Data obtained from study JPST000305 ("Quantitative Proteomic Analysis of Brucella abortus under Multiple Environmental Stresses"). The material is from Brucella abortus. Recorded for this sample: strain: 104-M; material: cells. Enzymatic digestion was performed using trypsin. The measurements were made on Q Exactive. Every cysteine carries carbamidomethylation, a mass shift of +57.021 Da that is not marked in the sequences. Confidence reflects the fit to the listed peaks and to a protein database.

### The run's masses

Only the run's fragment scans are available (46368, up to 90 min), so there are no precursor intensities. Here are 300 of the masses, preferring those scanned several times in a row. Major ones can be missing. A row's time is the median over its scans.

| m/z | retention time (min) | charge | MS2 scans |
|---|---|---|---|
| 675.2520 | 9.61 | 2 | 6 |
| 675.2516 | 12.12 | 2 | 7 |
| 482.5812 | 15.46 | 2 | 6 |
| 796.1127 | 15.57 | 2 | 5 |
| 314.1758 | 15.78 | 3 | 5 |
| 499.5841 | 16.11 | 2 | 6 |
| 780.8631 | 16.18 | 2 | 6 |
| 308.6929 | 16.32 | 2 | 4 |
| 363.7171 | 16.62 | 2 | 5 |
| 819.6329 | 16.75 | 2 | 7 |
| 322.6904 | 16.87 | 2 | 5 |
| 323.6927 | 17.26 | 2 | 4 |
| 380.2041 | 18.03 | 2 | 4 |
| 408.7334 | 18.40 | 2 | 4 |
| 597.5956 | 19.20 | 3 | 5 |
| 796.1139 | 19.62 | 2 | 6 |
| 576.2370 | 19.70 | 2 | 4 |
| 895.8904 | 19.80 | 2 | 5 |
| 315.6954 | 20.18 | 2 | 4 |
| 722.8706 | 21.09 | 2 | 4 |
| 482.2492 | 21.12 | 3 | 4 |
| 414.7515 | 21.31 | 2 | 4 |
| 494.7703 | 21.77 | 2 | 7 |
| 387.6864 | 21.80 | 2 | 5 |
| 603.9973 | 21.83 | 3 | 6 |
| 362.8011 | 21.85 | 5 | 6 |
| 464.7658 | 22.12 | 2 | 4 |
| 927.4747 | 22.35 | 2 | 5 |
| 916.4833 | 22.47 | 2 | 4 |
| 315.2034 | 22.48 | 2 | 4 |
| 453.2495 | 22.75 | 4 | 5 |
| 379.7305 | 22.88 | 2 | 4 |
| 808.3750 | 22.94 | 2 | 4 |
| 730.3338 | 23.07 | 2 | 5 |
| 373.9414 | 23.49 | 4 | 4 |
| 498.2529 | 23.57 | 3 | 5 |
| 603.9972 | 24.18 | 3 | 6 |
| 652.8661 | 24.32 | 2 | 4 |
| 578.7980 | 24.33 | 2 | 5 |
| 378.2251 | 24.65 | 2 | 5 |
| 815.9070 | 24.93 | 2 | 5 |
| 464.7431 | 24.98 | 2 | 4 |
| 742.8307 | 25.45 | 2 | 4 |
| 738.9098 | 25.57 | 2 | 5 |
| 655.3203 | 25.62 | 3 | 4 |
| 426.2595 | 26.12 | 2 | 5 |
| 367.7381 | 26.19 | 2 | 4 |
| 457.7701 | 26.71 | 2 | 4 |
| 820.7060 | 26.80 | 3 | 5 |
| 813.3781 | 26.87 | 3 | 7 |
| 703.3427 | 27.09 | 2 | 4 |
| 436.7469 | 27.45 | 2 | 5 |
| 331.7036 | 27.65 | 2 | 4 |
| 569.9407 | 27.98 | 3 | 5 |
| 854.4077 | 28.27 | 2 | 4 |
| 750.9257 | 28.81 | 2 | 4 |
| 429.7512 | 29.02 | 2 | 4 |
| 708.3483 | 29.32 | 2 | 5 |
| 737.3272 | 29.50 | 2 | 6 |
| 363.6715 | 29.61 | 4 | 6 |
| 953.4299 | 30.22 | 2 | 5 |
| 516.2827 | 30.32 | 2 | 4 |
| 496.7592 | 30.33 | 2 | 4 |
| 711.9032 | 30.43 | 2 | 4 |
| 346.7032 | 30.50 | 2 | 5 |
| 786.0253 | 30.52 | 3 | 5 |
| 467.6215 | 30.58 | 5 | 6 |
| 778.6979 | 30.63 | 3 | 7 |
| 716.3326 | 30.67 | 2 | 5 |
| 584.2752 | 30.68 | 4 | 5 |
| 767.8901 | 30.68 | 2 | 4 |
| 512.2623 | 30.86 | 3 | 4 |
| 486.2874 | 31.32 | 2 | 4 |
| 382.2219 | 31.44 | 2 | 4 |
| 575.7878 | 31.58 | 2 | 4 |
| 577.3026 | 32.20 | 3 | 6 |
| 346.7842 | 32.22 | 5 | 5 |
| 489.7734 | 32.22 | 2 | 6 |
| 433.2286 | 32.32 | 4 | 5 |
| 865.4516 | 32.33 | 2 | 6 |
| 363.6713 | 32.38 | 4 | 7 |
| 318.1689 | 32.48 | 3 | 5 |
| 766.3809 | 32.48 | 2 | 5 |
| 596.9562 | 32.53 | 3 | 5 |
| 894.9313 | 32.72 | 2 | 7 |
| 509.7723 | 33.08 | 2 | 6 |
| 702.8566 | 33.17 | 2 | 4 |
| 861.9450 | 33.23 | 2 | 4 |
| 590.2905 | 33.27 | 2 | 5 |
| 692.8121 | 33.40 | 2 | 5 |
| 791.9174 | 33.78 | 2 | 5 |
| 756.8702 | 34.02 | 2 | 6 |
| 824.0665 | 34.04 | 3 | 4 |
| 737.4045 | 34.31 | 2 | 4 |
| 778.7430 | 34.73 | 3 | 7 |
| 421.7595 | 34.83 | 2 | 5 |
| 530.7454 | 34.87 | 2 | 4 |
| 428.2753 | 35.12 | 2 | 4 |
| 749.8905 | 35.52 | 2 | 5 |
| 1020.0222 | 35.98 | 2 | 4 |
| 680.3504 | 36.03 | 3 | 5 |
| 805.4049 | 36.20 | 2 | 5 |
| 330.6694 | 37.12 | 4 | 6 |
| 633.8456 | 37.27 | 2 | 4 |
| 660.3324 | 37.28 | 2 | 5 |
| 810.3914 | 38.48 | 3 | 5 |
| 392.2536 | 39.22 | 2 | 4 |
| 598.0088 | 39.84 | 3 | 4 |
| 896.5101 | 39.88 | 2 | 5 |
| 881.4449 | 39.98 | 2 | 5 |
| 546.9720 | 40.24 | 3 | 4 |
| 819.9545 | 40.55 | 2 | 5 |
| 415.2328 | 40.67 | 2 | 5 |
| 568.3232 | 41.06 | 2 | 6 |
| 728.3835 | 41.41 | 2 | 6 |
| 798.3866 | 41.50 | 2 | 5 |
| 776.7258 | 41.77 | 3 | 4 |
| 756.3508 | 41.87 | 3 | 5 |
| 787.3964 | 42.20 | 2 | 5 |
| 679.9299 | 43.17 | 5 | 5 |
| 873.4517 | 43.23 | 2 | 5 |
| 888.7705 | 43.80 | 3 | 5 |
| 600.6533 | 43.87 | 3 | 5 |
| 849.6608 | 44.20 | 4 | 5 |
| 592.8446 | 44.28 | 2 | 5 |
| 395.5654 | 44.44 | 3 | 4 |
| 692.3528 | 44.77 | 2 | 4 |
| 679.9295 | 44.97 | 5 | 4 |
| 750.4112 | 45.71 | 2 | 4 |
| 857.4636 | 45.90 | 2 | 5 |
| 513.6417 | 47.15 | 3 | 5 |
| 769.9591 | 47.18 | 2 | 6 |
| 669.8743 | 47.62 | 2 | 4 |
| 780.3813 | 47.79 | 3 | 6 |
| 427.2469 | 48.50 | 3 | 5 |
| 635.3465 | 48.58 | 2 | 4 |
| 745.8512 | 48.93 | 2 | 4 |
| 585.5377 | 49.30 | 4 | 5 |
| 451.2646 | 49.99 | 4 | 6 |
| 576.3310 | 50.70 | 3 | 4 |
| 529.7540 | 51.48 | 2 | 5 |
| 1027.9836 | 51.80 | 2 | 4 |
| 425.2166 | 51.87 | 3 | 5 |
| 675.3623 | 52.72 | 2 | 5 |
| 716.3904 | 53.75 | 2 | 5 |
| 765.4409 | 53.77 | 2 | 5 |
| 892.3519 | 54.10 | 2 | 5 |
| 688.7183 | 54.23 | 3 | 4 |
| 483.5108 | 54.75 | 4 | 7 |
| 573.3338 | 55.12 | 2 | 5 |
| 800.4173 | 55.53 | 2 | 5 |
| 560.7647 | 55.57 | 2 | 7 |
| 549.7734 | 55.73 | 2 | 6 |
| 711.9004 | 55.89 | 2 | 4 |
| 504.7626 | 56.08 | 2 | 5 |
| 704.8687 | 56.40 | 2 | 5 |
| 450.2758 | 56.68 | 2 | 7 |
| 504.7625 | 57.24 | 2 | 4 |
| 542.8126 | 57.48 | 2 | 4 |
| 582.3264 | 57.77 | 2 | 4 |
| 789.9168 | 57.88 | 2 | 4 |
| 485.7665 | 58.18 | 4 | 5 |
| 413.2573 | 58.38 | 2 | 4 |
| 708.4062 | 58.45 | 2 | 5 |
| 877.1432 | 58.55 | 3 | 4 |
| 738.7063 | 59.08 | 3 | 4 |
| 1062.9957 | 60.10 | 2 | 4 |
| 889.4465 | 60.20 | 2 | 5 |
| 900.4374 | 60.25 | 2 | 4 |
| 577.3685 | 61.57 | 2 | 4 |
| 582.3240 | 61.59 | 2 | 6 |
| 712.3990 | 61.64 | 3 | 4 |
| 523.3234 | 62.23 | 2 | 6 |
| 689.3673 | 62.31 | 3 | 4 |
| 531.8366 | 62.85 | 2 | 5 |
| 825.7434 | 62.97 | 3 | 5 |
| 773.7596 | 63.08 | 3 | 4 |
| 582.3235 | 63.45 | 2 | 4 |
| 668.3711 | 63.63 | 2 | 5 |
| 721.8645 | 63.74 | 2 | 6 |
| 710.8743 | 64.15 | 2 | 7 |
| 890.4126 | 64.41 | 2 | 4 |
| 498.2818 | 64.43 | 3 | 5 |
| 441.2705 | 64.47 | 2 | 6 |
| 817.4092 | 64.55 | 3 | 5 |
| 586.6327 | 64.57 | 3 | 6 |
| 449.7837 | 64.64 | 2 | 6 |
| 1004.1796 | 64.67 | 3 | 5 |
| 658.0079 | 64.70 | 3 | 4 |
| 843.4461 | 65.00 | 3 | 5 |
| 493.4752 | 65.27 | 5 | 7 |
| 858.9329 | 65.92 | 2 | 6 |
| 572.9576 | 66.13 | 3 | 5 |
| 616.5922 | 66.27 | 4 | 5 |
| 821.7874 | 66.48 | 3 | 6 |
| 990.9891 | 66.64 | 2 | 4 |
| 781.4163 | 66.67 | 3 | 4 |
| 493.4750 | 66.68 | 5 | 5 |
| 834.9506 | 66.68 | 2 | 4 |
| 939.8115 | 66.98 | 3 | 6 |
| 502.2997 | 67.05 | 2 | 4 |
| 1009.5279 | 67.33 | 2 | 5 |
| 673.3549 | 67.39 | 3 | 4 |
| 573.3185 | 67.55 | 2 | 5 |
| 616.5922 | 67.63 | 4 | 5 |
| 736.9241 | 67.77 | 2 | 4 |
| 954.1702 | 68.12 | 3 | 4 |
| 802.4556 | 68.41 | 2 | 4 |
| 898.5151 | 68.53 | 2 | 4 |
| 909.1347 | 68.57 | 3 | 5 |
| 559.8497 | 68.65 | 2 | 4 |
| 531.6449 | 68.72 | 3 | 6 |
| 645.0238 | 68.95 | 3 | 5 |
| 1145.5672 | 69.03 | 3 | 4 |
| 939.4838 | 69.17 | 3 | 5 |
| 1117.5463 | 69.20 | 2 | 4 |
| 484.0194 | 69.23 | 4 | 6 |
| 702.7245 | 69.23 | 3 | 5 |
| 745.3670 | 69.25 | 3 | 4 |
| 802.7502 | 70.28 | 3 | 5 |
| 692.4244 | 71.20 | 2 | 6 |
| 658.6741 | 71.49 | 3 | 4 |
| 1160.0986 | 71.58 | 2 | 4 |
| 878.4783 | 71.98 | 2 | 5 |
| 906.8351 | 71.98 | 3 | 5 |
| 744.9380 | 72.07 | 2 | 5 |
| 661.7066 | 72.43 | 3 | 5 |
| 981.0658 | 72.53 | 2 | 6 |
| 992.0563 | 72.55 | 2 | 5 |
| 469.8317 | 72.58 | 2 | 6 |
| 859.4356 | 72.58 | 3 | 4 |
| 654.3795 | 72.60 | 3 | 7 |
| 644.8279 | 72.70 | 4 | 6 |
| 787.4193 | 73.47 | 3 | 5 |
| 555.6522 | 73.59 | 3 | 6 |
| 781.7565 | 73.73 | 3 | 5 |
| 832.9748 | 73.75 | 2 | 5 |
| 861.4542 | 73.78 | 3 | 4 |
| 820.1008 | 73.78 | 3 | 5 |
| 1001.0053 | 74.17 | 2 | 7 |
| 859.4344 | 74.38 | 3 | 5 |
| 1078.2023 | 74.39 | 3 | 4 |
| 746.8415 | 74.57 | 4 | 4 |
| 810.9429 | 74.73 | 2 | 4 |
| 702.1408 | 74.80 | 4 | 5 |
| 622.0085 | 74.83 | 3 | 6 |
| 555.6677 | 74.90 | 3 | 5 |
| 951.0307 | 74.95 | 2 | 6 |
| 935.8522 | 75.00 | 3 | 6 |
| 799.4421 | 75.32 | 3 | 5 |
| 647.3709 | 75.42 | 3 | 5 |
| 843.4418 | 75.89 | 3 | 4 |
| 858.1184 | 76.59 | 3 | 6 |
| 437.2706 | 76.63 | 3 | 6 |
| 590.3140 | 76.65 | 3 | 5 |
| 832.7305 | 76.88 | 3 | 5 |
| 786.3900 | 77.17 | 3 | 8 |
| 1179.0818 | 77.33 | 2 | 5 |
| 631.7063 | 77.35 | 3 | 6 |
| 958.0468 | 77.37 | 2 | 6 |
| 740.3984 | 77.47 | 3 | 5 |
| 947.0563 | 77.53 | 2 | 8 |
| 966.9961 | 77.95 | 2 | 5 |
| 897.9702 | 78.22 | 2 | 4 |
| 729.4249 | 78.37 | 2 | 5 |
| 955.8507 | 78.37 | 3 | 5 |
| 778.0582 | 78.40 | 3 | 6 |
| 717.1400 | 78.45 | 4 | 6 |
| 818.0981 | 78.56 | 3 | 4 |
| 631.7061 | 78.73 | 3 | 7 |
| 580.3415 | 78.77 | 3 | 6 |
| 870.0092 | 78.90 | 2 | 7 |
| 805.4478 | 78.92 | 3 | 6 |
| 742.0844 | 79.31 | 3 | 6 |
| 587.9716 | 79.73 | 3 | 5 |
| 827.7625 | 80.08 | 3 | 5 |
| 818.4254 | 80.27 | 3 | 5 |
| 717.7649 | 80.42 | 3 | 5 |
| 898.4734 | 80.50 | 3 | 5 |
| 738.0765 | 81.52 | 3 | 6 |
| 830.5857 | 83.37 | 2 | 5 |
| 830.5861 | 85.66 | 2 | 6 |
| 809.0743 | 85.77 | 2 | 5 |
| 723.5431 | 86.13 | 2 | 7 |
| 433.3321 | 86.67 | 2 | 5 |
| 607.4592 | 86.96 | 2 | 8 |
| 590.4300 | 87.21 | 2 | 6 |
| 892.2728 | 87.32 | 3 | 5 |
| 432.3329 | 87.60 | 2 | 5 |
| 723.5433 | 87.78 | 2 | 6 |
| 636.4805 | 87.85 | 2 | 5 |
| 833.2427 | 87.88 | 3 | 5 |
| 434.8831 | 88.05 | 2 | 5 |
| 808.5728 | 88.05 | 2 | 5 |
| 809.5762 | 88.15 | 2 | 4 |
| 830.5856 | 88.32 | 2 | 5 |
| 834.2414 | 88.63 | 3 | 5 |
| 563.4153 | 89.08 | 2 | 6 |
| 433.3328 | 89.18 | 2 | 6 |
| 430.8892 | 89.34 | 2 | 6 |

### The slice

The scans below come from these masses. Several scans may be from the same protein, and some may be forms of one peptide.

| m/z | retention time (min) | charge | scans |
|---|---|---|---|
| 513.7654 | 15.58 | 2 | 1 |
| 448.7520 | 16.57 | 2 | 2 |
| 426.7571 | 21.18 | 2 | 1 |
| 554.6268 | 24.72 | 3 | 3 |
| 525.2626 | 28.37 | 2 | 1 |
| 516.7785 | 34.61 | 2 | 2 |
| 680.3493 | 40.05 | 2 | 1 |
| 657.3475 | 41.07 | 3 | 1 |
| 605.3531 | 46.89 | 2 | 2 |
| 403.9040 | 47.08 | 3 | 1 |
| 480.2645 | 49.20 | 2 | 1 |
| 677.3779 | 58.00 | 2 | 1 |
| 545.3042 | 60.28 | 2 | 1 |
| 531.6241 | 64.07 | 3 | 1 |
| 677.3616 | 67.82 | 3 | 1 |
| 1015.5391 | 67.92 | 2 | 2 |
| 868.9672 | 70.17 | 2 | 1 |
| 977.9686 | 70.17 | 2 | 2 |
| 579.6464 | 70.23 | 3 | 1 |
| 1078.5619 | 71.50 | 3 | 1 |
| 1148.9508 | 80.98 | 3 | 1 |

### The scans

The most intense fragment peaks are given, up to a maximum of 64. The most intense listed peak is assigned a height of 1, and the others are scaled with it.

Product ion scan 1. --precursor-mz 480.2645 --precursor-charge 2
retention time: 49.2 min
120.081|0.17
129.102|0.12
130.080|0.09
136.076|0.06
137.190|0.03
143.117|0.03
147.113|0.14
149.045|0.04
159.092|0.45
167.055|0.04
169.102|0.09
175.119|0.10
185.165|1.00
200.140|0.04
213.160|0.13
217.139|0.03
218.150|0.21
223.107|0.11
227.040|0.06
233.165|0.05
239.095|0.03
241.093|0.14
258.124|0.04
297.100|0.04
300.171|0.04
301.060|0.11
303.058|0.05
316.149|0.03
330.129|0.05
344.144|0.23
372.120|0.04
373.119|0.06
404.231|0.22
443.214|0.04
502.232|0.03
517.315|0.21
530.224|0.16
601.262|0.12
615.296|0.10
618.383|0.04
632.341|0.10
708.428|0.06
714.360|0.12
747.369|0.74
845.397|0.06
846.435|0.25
Top hit: LVDDLWAK
Chance of being right: 99%
Also possible: -
Source protein: Endolytic murein transglycosylase (mltG, Q57EQ5)
What each peak is:
185.165 → a2
747.369 → y6
159.092 → immonium W
846.435 → y7
344.144 → int DDL
404.231 → y3
517.315 → y4
218.150 → y2
530.224 → int DDLW
147.113 → y1
213.160 → b2
129.102 → y1-H2O
632.341 → y5
330.129 → int VDD
200.140 → y2-H2O
443.214 → b4
300.171 → int LW
258.124 → int WA

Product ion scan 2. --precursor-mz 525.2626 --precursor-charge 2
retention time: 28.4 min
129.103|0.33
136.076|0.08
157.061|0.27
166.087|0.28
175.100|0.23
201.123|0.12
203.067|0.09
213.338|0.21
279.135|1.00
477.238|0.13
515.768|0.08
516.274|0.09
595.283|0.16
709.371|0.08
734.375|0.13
Top hit: SDIEKPTPY
Chance of being right: 99%
Also possible: -
Source protein: Endolytic murein transglycosylase (mltG, Q57EQ5)
What each peak is:
279.135 → y2
734.375 → y6
477.238 → y4
203.067 → b2
136.076 → immonium Y

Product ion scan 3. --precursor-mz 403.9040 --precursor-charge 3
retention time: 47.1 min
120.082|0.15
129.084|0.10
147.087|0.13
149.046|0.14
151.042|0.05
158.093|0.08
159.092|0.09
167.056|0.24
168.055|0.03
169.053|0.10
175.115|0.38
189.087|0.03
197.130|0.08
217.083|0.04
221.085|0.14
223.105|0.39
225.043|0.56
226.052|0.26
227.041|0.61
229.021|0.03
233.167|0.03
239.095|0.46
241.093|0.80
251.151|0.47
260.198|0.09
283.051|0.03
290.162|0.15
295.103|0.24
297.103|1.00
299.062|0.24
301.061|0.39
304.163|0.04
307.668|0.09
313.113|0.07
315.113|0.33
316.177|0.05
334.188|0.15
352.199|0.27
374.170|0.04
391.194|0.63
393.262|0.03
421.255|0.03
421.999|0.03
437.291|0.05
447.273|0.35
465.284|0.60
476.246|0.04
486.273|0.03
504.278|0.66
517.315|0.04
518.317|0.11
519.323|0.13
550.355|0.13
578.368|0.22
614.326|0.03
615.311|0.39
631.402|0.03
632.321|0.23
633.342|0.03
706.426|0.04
Top hit: HLTLLQLSER
Chance of being right: 99%
Also possible: -
Source protein: GcrA cell cycle regulator (BruAb1_0325, Q57F59)
What each peak is:
504.278 → y4
391.194 → y3
465.284 → b4
251.151 → b2
615.311 → y5-NH3
447.273 → b4-H2O
352.199 → b3
578.368 → b5
334.188 → b3-H2O
307.668 → y5-H2O 2+
158.093 → y1-NH3
437.291 → a4
304.163 → y2
706.426 → b6
374.170 → y3-NH3
486.273 → y4-H2O
614.326 → y5-H2O

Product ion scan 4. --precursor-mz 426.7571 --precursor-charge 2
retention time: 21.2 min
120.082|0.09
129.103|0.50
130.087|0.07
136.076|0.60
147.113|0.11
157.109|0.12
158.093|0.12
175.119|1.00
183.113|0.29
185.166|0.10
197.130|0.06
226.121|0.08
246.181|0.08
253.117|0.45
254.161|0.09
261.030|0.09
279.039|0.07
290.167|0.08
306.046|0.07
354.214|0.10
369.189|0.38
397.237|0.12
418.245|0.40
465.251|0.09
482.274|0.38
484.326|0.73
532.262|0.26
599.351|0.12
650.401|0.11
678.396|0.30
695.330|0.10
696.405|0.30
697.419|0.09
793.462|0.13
Top hit: RPDLPVR
Chance of being right: 99%
Also possible: -
Source protein: Endolytic murein transglycosylase (mltG, Q57EQ5)
What each peak is:
175.119 → y1
484.326 → y4
418.245 → p-NH3 2+
369.189 → b3
482.274 → b4
678.396 → b6
696.405 → y6
157.109 → y1-H2O
599.351 → y5
158.093 → y1-NH3
650.401 → a6
354.214 → y3-NH3
465.251 → b4-NH3
254.161 → b2
290.167 → b5 2+
197.130 → int PV

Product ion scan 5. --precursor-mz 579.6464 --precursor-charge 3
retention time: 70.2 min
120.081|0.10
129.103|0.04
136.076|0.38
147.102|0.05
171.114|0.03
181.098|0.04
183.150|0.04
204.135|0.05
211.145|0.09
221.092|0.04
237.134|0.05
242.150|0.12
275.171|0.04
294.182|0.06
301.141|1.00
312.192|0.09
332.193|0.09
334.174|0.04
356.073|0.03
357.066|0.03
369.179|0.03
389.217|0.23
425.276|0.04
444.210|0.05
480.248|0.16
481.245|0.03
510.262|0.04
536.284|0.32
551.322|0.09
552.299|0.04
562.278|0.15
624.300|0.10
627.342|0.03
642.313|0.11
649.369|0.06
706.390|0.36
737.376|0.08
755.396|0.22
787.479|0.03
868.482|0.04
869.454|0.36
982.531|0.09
Top hit: LQSDPTIIYGLFGGAGK
Chance of being right: 99%
Also possible: -
Source protein: Endolytic murein transglycosylase (mltG, Q57EQ5)
What each peak is:
136.076 → immonium Y
706.390 → y8
869.454 → y9
536.284 → y6
389.217 → y5
755.396 → b7
242.150 → b2
642.313 → b6
624.300 → b6-H2O
120.081 → immonium F
332.193 → y4
982.531 → y10
312.192 → int PTI
649.369 → y7
294.182 → int PTI-H2O
444.210 → b4
204.135 → y2
868.482 → b8
425.276 → int PTII
129.103 → y1-H2O
275.171 → y3
221.092 → int YG
334.174 → int IYG
171.114 → int GL
481.245 → int YGLF

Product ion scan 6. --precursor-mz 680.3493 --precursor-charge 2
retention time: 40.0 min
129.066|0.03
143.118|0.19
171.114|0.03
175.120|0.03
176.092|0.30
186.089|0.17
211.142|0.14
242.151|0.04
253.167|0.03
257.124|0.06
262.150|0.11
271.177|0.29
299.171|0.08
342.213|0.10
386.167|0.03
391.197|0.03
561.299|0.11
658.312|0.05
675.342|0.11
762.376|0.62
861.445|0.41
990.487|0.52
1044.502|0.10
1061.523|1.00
Top hit: GAGIAEVSNGLESR
Chance of being right: 99%
Also possible: -
Source protein: Endolytic murein transglycosylase (mltG, Q57EQ5)
What each peak is:
1061.523 → y10
762.376 → y7
990.487 → y9
861.445 → y8
271.177 → a4
143.118 → int GI-CO
186.089 → b3
262.150 → y2
675.342 → y6
561.299 → y5
1044.502 → y10-NH3
299.171 → b4
658.312 → y6-NH3
242.151 → int AGI
391.197 → y3
171.114 → int GI
175.120 → y1
129.066 → b2

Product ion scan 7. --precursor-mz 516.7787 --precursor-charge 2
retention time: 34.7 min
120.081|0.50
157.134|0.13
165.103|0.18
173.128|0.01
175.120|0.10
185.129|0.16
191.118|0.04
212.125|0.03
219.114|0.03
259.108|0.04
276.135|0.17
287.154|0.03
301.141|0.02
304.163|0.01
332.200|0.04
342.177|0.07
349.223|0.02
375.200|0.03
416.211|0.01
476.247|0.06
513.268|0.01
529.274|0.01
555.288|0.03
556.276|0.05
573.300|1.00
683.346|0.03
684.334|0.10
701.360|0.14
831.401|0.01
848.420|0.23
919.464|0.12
Top hit: LAFQPTAER
Chance of being right: 99%
Also possible: -
Source protein: GcrA cell cycle regulator (BruAb1_0325, Q57F59)
What each peak is:
573.300 → y5
120.081 → immonium F
848.420 → y7
276.135 → int FQ
185.129 → b2
701.360 → y6
157.134 → a2
919.464 → y8
175.120 → y1
684.334 → y6-NH3
342.177 → y6-H2O 2+
476.247 → y4
556.276 → y5-NH3
332.200 → b3
191.118 → int AF-CO
683.346 → y6-H2O
287.154 → y5 2+
219.114 → int AF
555.288 → y5-H2O
375.200 → y3
304.163 → y2
831.401 → y7-NH3

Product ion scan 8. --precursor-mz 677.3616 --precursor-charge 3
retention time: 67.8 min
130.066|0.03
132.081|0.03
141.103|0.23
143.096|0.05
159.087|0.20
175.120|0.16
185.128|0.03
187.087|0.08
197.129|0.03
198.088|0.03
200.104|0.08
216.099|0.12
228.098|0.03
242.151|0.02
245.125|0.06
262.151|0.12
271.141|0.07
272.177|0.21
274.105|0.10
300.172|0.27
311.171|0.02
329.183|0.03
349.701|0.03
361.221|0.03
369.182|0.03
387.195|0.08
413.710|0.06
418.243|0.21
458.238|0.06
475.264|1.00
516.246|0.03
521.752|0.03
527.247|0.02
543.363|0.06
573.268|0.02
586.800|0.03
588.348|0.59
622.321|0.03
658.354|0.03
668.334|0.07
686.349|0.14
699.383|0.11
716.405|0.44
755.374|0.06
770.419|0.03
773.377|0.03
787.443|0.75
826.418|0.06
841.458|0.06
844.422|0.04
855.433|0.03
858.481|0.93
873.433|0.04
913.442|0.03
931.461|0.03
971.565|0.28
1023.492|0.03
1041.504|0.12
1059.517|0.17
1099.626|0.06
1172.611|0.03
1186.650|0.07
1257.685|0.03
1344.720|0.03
Top hit: LWSEGLSASQIAAQLGGVSR
Chance of being right: 99%
Also possible: -
Source protein: GcrA cell cycle regulator (BruAb1_0325, Q57F59)
What each peak is:
475.264 → y5
858.481 → y9
787.443 → y8
588.348 → y6
716.405 → y7
971.565 → y10
300.172 → b2
418.243 → y4
272.177 → a2
1059.517 → b10
175.120 → y1
686.349 → b6
1041.504 → b10-H2O
262.151 → y2
216.099 → int SQ
699.383 → y7-NH3
274.105 → int SEG
200.104 → int AQ
1186.650 → y12
271.141 → int AAQ
668.334 → b6-H2O
245.125 → y2-NH3
755.374 → b7-H2O
1099.626 → y11
458.238 → y5-NH3
826.418 → b8-H2O
841.458 → y9-NH3
844.422 → b8
1344.720 → y14
658.354 → a6
770.419 → y8-NH3
516.246 → b4
1172.611 → b11
329.183 → int SQI
185.128 → int IA
1257.685 → y13
361.221 → y3
349.701 → y7-H2O 2+
773.377 → b7
913.442 → b9-H2O
931.461 → b9
198.088 → int SQ-H2O
311.171 → int SQI-H2O
573.268 → b5
242.151 → int QI

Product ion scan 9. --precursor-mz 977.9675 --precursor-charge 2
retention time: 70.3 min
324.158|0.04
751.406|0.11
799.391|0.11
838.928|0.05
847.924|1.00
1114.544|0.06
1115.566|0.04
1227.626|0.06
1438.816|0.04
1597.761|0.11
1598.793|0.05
Top hit: EMPPEGSLFTDTLNFTR
Chance of being right: 90%
Also possible: -
Source protein: Endolytic murein transglycosylase (mltG, Q57EQ5)
What each peak is:
847.924 → y15 2+
799.391 → y14 2+
1597.761 → y14
751.406 → y6
1114.544 → y9
1227.626 → y10

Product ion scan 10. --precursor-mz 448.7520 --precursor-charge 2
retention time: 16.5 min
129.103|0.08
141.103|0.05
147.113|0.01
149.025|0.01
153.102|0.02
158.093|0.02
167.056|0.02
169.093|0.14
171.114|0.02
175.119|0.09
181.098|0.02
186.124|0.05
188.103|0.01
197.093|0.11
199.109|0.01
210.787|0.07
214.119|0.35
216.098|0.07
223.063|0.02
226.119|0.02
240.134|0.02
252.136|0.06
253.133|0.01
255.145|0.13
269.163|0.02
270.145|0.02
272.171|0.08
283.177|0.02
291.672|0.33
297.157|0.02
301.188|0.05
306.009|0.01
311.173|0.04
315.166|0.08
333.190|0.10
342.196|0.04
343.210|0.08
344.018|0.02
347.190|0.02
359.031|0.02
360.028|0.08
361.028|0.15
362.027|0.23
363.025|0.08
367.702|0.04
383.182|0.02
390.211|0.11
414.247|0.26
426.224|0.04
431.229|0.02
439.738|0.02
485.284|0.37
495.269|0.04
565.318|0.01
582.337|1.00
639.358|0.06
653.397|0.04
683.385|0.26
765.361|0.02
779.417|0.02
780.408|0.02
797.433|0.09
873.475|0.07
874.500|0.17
Top hit: VNTPAAAPR
Chance of being right: 99%
Also possible: -
Source protein: GcrA cell cycle regulator (BruAb1_0325, Q57F59)
What each peak is:
582.337 → y6
485.284 → y5
214.119 → b2
291.672 → y6 2+
414.247 → y4
683.385 → y7
255.145 → y2-NH3
390.211 → y8-H2O 2+
197.093 → b2-NH3
333.190 → y7-H2O 2+
175.119 → y1
797.433 → y8
315.166 → b3
343.210 → y3
272.171 → y2
216.098 → int NT
252.136 → int TPA-H2O
186.124 → a2
342.196 → y7 2+
311.173 → int PAAA
181.098 → int TP-H2O
240.134 → int PAA
171.114 → int TP-CO
779.417 → y8-H2O
158.093 → y1-NH3
297.157 → b3-H2O
780.408 → y8-NH3
270.145 → int TPA
188.103 → int NT-CO
199.109 → int TP

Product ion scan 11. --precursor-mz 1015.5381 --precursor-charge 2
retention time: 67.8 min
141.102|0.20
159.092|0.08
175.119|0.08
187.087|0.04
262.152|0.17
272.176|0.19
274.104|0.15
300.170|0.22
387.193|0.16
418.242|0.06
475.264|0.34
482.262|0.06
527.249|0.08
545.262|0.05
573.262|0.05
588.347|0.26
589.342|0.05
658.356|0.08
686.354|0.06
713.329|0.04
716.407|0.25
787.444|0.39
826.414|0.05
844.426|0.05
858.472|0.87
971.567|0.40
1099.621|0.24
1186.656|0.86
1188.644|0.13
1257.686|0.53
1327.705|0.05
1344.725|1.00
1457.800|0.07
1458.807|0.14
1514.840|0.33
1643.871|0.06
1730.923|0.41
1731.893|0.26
The same neutral mass as scan 8, in a different charge state and at about the same time. Recurring here: that scan's y7, y8, y9, y10, y11, y12, y13 and y14.
Top hit: LWSEGLSASQIAAQLGGVSR
Chance of being right: 99%
Also possible: -
Source protein: GcrA cell cycle regulator (BruAb1_0325, Q57F59)
What each peak is:
1344.725 → y14
858.472 → y9
1186.656 → y12
1257.686 → y13
1730.923 → y18
971.567 → y10
787.444 → y8
475.264 → y5
1514.840 → y16
588.347 → y6
716.407 → y7
1099.621 → y11
300.170 → b2
272.176 → a2
262.152 → y2
274.104 → int SEG
658.356 → a6
159.092 → immonium W
175.119 → y1
1457.800 → y15
686.354 → b6
418.242 → y4
1643.871 → y17
1327.705 → y14-NH3
573.262 → b5
826.414 → b8-H2O
844.426 → b8

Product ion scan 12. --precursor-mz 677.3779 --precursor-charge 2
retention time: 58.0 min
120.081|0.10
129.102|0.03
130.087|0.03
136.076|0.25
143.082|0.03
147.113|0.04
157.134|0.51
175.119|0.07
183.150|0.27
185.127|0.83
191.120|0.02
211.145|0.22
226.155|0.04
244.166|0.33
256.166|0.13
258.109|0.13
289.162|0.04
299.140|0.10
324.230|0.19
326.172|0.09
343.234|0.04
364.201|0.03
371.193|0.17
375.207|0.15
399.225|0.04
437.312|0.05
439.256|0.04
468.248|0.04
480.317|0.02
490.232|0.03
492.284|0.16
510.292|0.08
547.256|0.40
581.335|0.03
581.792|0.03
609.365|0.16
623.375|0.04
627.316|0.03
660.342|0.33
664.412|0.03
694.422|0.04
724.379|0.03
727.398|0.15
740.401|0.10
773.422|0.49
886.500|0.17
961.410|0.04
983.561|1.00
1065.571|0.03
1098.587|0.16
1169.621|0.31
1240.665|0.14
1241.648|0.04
Top hit: IAADPILIGDMPK
Chance of being right: 99%
Also possible: -
Source protein: Endolytic murein transglycosylase (mltG, Q57EQ5)
What each peak is:
983.561 → y9
185.127 → b2
157.134 → a2
773.422 → y7
547.256 → y5
244.166 → y2
660.342 → y6
1169.621 → y11
183.150 → int PI-CO
211.145 → int PI
324.230 → int PIL
371.193 → b4
886.500 → y8
1098.587 → y10
492.284 → y9 2+
609.365 → int PILIGD
375.207 → y3
1240.665 → y12
256.166 → b3
258.109 → int AAD
326.172 → int DPI
437.312 → int PILI
399.225 → int LIGD
694.422 → b7
226.155 → y2-H2O
439.256 → int DPIL
468.248 → b5
147.113 → y1
143.082 → int AA
490.232 → y4
129.102 → y1-H2O
581.335 → b6
130.087 → y1-NH3

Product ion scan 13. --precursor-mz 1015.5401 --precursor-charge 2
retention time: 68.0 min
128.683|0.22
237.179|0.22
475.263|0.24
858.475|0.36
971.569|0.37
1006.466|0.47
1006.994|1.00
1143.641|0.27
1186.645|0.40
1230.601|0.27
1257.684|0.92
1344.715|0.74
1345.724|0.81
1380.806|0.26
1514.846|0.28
Same neutral mass as scan 8, at another charge and at about the same time. The peaks in common include scan 8's y5, y9, y10, y12, y13 and y14.
Top hit: LWSEGLSASQIAAQLGGVSR
Chance of being right: 90%
Also possible: -
Source protein: GcrA cell cycle regulator (BruAb1_0325, Q57F59)
What each peak is:
1257.684 → y13
1345.724 → y14 13C
1344.715 → y14
1186.645 → y12
971.569 → y10
858.475 → y9
475.263 → y5

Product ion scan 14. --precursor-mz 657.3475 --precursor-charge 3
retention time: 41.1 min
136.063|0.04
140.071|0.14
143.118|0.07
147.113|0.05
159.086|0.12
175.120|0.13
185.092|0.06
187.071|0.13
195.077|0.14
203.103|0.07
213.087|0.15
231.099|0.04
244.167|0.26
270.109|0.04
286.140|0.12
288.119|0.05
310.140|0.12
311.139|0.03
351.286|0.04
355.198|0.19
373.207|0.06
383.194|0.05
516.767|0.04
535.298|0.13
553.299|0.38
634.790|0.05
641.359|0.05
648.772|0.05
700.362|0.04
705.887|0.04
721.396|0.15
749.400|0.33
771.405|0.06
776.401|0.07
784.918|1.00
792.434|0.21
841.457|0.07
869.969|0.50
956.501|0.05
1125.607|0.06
Top hit: ETGIASERPHVASVFVNR at M+1
Chance of being right: 99%
Also possible: -
Source protein: Endolytic murein transglycosylase (mltG, Q57EQ5)
What each peak is:
784.918 → y14 2+
869.969 → y16 2+
749.400 → y13 2+
792.434 → y7
213.087 → b2-H2O
721.396 → y6
535.298 → y4
175.120 → y1
841.457 → y15 2+
776.401 → y14-NH3 2+
203.103 → a2
1125.607 → y10
288.119 → b3
641.359 → y11 2+
383.194 → b4-H2O
270.109 → b3-H2O
705.887 → y12 2+
231.099 → b2

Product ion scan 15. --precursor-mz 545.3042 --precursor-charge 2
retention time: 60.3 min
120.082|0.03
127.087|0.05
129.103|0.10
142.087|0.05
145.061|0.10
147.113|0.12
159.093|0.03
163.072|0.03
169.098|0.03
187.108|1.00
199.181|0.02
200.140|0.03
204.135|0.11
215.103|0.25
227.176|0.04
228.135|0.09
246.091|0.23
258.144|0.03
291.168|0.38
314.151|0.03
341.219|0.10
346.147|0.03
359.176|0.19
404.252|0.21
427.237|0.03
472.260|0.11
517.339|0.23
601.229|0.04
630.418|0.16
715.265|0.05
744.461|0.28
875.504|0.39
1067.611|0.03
Top hit: DVMNILISGK
Chance of being right: 99%
Also possible: -
Source protein: Endolytic murein transglycosylase (mltG, Q57EQ5)
What each peak is:
187.108 → a2
875.504 → y8
291.168 → y3
744.461 → y7
215.103 → b2
246.091 → int MN
517.339 → y5
404.252 → y4
359.176 → int MNI
630.418 → y6
147.113 → y1
204.135 → y2
472.260 → int MNIL
145.061 → int SG
129.103 → y1-H2O
341.219 → int NIL
228.135 → int NI
227.176 → int IL
200.140 → int NI-CO
346.147 → b3
258.144 → int ISG
199.181 → int IL-CO

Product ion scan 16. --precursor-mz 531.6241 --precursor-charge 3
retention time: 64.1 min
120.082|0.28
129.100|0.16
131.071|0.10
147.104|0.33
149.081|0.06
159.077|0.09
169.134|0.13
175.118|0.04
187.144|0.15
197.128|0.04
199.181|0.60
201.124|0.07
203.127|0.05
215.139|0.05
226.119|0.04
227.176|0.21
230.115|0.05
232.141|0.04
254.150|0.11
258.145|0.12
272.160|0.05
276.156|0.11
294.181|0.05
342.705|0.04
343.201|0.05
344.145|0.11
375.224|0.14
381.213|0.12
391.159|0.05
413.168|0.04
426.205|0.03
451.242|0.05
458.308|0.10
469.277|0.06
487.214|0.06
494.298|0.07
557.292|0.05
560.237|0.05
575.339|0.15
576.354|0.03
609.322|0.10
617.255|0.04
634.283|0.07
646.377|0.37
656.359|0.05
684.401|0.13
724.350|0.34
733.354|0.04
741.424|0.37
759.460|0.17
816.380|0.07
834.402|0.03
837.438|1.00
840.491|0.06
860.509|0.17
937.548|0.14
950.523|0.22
Top hit: DKNEFVTLASIVEK
Chance of being right: 99%
Also possible: -
Source protein: Endolytic murein transglycosylase (mltG, Q57EQ5)
What each peak is:
646.377 → y6
120.082 → immonium F
860.509 → y8
759.460 → y7
575.339 → y5
375.224 → y3
258.145 → y2-H2O
254.150 → int LAS-H2O
276.156 → y2
634.283 → b5
487.214 → b4
272.160 → int LAS
391.159 → int NEF
226.119 → b2-H2O
617.255 → b5-NH3
733.354 → b6
834.402 → b7
Probably mixed in: TGAIVDVPVGPELLGR (3+, m/z 531.64): b2 159.077, y1 175.118, b3 230.115, y2 232.141, b4 343.201, y4 458.308, b6 557.292, b7 656.359, y6 684.401, y7 741.424, y8 840.491, y9 937.548

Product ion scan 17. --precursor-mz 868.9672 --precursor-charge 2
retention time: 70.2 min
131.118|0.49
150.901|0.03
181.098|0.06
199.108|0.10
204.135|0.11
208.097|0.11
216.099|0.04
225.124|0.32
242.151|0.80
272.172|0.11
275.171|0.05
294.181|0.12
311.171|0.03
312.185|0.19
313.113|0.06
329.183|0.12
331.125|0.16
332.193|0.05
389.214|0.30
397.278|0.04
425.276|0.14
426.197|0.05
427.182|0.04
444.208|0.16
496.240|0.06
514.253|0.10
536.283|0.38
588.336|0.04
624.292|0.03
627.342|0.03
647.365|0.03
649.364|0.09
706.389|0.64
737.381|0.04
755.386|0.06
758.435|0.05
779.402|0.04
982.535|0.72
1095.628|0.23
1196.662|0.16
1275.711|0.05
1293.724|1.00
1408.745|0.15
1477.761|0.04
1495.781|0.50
The same neutral mass as scan 5, at another charge and at about the same time. The peaks in common include that scan's y2, y3, y4, y5, y6, y7, y8 and y10.
Top hit: LQSDPTIIYGLFGGAGK
Chance of being right: 99%
Also possible: -
Source protein: Endolytic murein transglycosylase (mltG, Q57EQ5)
What each peak is:
1293.724 → y13
242.151 → b2
982.535 → y10
706.389 → y8
1495.781 → y15
536.283 → y6
225.124 → b2-NH3
389.214 → y5
1095.628 → y11
1196.662 → y12
444.208 → b4
331.125 → int QSD
1408.745 → y14
425.276 → int PTII
329.183 → b3
204.135 → y2
199.108 → int PT
649.364 → y7
755.386 → b7
181.098 → int PT-H2O
313.113 → int QSD-H2O
275.171 → y3
1275.711 → y13-H2O
332.193 → y4
426.197 → b4-H2O
737.381 → b7-H2O
588.336 → int PTIIY
216.099 → int QS
1477.761 → y15-H2O
427.182 → b4-NH3
647.365 → y13 2+
311.171 → b3-H2O
624.292 → b6-H2O

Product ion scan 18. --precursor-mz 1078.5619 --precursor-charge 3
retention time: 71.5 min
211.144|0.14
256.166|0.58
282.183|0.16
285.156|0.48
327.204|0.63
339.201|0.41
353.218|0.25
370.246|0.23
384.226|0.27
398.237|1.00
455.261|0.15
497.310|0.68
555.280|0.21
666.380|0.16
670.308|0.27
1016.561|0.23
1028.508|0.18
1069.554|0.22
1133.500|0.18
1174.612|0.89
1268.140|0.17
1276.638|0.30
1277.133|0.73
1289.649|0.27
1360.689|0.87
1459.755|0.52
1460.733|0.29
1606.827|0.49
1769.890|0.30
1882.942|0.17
Top hit: AALAAVANPLQTDDLYFVADGTGGHVFSATLK
Chance of being right: 90%
Also possible: -
Source protein: Endolytic murein transglycosylase (mltG, Q57EQ5)
What each peak is:
398.237 → b5
1174.612 → y12
1360.689 → y14
1277.133 → y24 2+ 13C
497.310 → b6
327.204 → b4
256.166 → b3
1459.755 → y15
1606.827 → y16
285.156 → int VAN
339.201 → int PLQ
1276.638 → y24 2+
1769.890 → y17
1289.649 → y13
670.308 → int PLQTDD
370.246 → a5
1016.561 → y10
555.280 → int PLQTD
1268.140 → y24-NH3 2+
666.380 → y6
211.144 → int PL

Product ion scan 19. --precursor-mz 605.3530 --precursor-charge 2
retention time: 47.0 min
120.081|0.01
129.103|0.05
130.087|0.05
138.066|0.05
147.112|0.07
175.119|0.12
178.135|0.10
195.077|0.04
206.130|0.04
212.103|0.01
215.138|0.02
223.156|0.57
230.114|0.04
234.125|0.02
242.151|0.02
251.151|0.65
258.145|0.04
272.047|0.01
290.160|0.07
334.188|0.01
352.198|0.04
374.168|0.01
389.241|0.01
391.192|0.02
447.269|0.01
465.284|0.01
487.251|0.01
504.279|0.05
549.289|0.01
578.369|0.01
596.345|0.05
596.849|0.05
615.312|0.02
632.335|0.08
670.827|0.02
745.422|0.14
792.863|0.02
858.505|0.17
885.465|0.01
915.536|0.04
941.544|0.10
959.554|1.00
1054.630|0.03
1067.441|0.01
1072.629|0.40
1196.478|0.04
The same neutral mass as scan 3, at another charge and at about the same time. Shared peaks include that scan's b2, b3, b4, b5, y3 and y4.
Top hit: HLTLLQLSER
Chance of being right: 99%
Also possible: -
Source protein: GcrA cell cycle regulator (BruAb1_0325, Q57F59)
What each peak is:
959.554 → y8
251.151 → b2
223.156 → a2
1072.629 → y9
858.505 → y7
745.422 → y6
175.119 → y1
941.544 → y8-H2O
632.335 → y5
596.849 → p-H2O 2+ 13C
596.345 → p-H2O 2+
504.279 → y4
352.198 → b3
1054.630 → y9-H2O
615.312 → y5-NH3
391.192 → y3
242.151 → int LQ
215.138 → int LT
487.251 → y4-NH3
578.369 → b5
334.188 → b3-H2O
374.168 → y3-NH3
465.284 → b4
447.269 → b4-H2O

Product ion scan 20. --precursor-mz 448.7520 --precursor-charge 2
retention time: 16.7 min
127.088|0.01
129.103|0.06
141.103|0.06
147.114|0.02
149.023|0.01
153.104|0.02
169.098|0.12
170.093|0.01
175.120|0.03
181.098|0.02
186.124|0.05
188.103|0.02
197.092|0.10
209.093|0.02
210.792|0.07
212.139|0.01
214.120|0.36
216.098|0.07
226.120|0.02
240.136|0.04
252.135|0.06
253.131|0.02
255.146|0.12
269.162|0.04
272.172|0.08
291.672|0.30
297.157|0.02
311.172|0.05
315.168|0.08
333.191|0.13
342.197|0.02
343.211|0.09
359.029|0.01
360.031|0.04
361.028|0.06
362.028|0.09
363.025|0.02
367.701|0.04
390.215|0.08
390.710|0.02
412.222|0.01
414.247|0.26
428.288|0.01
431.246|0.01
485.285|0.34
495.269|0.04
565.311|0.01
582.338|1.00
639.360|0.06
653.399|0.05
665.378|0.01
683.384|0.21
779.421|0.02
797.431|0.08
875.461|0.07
The same precursor as scan 10 and at about the same time. Recurring here: that scan's y3, y4, y5, y6, y6 2+, y7, y7 2+ and y8.
Top hit: VNTPAAAPR
Chance of being right: 99%
Also possible: -
Source protein: GcrA cell cycle regulator (BruAb1_0325, Q57F59)
What each peak is:
582.338 → y6
214.120 → b2
485.285 → y5
291.672 → y6 2+
414.247 → y4
683.384 → y7
333.191 → y7-H2O 2+
169.098 → int PA
255.146 → y2-NH3
197.092 → b2-NH3
343.211 → y3
797.431 → y8
272.172 → y2
315.168 → b3
390.215 → y8-H2O 2+
216.098 → int NT
141.103 → int PA-CO
311.172 → int PAAA
186.124 → a2
240.136 → int PAA
175.120 → y1
342.197 → y7 2+
779.421 → y8-H2O
188.103 → int NT-CO
297.157 → b3-H2O
665.378 → y7-H2O
565.311 → y6-NH3
412.222 → b4

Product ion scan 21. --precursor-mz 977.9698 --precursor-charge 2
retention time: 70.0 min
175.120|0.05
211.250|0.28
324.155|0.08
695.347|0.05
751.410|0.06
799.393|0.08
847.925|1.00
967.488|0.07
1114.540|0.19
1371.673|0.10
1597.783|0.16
The same precursor as scan 9 and at about the same time. Shared peaks include that scan's y6, y9, y14, y14 2+ and y15 2+.
Top hit: EMPPEGSLFTDTLNFTR
Chance of being right: 90%
Also possible: -
Source protein: Endolytic murein transglycosylase (mltG, Q57EQ5)
What each peak is:
847.925 → y15 2+
1114.540 → y9
1597.783 → y14
1371.673 → y12
324.155 → int PPE
799.393 → y14 2+
967.488 → y8
751.410 → y6
175.120 → y1

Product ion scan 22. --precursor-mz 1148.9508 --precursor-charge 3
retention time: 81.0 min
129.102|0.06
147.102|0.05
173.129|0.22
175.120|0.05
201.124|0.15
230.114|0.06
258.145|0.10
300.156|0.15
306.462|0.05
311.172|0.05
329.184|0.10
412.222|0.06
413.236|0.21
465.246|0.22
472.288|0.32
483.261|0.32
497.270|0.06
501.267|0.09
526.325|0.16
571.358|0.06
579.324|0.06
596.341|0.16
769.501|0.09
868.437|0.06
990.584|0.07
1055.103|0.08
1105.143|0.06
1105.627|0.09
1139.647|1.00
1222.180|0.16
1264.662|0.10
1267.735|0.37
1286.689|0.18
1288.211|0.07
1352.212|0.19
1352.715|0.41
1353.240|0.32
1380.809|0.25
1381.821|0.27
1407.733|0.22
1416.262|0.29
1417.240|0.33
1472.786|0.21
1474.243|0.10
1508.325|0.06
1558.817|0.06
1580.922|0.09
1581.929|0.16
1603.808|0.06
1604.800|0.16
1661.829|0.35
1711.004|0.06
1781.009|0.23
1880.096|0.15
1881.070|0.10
Top hit: TVGATALQMEYATEVVAETVIKPASDVVVPISR
Chance of being right: 99%
Also possible: -
Source protein: GcrA cell cycle regulator (BruAb1_0325, Q57F59)
What each peak is:
1139.647 → y11
1352.715 → y25 2+ 13C
1267.735 → y12
483.261 → b6-H2O
472.288 → y4
1416.262 → y26 2+
1381.821 → y13 13C
1380.809 → y13
1781.009 → y17
173.129 → a2
1407.733 → y26-NH3 2+
1472.786 → y27 2+
1352.212 → y25 2+
1286.689 → y24 2+
1581.929 → y15 13C
1222.180 → y23 2+
596.341 → b7-H2O
201.124 → b2
300.156 → int VAE
1880.096 → y18
258.145 → b3
329.184 → b4
1580.922 → y15
769.501 → y7
501.267 → b6
571.358 → y5
1508.325 → y28 2+
412.222 → b5-H2O
1558.817 → y29 2+
230.114 → int GAT
1105.143 → y21 2+
175.120 → y1
311.172 → b4-H2O

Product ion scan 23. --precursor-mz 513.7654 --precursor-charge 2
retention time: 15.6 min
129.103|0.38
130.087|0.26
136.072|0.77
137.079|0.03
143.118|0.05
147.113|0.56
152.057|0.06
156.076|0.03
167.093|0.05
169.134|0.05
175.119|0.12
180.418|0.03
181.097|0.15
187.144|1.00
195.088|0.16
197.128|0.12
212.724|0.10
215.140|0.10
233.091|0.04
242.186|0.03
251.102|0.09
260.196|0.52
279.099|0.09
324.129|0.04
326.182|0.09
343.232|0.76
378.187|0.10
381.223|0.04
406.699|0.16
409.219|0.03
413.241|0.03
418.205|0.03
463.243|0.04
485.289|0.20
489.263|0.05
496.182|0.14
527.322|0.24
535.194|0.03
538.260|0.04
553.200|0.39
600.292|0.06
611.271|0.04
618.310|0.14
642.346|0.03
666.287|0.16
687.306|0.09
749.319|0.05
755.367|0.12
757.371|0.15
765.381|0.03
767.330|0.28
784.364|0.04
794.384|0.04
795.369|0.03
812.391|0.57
Top hit: TLGHENDLK
Chance of being right: 99%
Also possible: -
Source protein: Endolytic murein transglycosylase (mltG, Q57EQ5)
What each peak is:
187.144 → a2
812.391 → y7
147.113 → y1
260.196 → y2
129.103 → y1-H2O
767.330 → b7
130.087 → y1-NH3
406.699 → y7 2+
195.088 → int GH
618.310 → y5
496.182 → int HEND
197.128 → b2-H2O
755.367 → y6
215.140 → b2
378.187 → y6 2+
600.292 → y5-H2O
489.263 → y4
167.093 → int GH-CO
749.319 → b7-H2O
463.243 → y8 2+
381.223 → a4
538.260 → b5
324.129 → int GHE
794.384 → y7-H2O
795.369 → y7-NH3
409.219 → b4
242.186 → y2-H2O

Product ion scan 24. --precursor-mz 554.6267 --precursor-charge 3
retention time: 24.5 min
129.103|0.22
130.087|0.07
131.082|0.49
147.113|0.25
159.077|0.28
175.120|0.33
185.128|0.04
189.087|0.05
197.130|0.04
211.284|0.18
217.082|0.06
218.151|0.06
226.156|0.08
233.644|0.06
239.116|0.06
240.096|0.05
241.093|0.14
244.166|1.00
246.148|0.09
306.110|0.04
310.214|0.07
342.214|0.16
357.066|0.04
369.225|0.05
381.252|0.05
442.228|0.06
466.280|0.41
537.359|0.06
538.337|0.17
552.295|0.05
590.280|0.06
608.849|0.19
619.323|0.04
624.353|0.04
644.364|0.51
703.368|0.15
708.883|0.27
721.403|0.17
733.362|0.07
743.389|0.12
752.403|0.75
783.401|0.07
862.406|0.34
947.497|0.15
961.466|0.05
Top hit: SASEALRPEPGTPPPR
Chance of being right: 99%
Also possible: -
Source protein: Endolytic murein transglycosylase (mltG, Q57EQ5)
What each peak is:
752.403 → y14 2+
644.364 → y12 2+
131.082 → a2
466.280 → y4
175.120 → y1
159.077 → b2
708.883 → y13 2+
608.849 → y11 2+
721.403 → y7
947.497 → y9
743.389 → y14-H2O 2+
590.280 → b12-NH3 2+
217.082 → int SE
233.644 → y4 2+
369.225 → y3
189.087 → int SE-CO
624.353 → y6
185.128 → int AL

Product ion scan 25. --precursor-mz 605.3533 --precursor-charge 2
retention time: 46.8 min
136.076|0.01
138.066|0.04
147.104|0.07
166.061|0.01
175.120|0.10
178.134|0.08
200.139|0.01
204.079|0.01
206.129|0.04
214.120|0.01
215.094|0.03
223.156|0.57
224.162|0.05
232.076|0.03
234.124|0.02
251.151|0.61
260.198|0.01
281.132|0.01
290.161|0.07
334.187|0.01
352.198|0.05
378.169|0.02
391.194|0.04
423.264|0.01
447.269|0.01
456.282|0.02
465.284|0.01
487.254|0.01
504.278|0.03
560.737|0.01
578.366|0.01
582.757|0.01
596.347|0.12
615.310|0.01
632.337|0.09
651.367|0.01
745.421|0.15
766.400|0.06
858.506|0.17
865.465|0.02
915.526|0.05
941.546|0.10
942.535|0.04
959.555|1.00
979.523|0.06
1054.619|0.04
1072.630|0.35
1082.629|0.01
The same precursor as scan 19 and at about the same time. Recurring here: scan 19's y1, y3, y4, y5, y6, y7, y8 and y9.
Top hit: HLTLLQLSER
Chance of being right: 99%
Also possible: -
Source protein: GcrA cell cycle regulator (BruAb1_0325, Q57F59)
What each peak is:
959.555 → y8
251.151 → b2
223.156 → a2
1072.630 → y9
858.506 → y7
745.421 → y6
596.347 → p-H2O 2+
175.120 → y1
941.546 → y8-H2O
632.337 → y5
352.198 → b3
942.535 → y8-NH3
391.194 → y3
1054.619 → y9-H2O
504.278 → y4
456.282 → int TLLQ
578.366 → b5
447.269 → b4-H2O
615.310 → y5-NH3
334.187 → b3-H2O
487.254 → y4-NH3
465.284 → b4

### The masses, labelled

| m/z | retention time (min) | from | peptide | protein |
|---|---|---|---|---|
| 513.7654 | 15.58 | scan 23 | TLGHENDLK | mltG |
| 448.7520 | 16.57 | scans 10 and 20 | VNTPAAAPR | GcrA cell cycle regulator (Q57F59) |
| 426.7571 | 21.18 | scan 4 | RPDLPVR | mltG |
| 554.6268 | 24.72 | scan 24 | SASEALRPEPGTPPPR | mltG |
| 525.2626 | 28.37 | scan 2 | SDIEKPTPY | mltG |
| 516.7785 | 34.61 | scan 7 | LAFQPTAER | GcrA cell cycle regulator (Q57F59) |
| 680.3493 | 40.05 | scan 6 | GAGIAEVSNGLESR | mltG |
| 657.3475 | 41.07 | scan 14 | ETGIASERPHVASVFVNR at M+1 | mltG |
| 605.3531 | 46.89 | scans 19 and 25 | HLTLLQLSER | GcrA cell cycle regulator (Q57F59) |
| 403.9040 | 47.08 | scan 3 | HLTLLQLSER | GcrA cell cycle regulator (Q57F59) |
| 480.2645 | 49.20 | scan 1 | LVDDLWAK | mltG |
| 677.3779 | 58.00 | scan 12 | IAADPILIGDMPK | mltG |
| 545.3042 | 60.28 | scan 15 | DVMNILISGK | mltG |
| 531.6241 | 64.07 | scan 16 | DKNEFVTLASIVEK | mltG |
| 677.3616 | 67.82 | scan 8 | LWSEGLSASQIAAQLGGVSR | GcrA cell cycle regulator (Q57F59) |
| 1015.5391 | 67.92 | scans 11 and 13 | LWSEGLSASQIAAQLGGVSR | GcrA cell cycle regulator (Q57F59) |
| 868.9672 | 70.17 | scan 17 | LQSDPTIIYGLFGGAGK | mltG |
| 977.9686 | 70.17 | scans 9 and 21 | EMPPEGSLFTDTLNFTR | mltG |
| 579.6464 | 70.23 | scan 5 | LQSDPTIIYGLFGGAGK | mltG |
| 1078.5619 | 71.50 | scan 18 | AALAAVANPLQTDDLYFVADGTGGHVFSATLK | mltG |
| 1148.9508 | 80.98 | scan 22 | TVGATALQMEYATEVVAETVIKPASDVVVPISR | GcrA cell cycle regulator (Q57F59) |

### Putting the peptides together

- Scans 1, 2, 4, 5, 6, 9, 12, 14, 15, 16, 17, 18, 21, 23 and 24: 13 peptides of Endolytic murein transglycosylase (mltG, Q57EQ5). These scans cover residues 42-57, 113-126, 141-149, 163-172, 193-222, 240-247, 249-287, 294-310, 319-327 and 346-377 of its 412 residues.
- Scans 3, 7, 8, 10, 11, 13, 19, 20, 22 and 25: 5 peptides of GcrA cell cycle regulator (BruAb1_0325, Q57F59). These scans cover residues 14-33, 61-69, 92-134 and 168-176 of its 180 residues.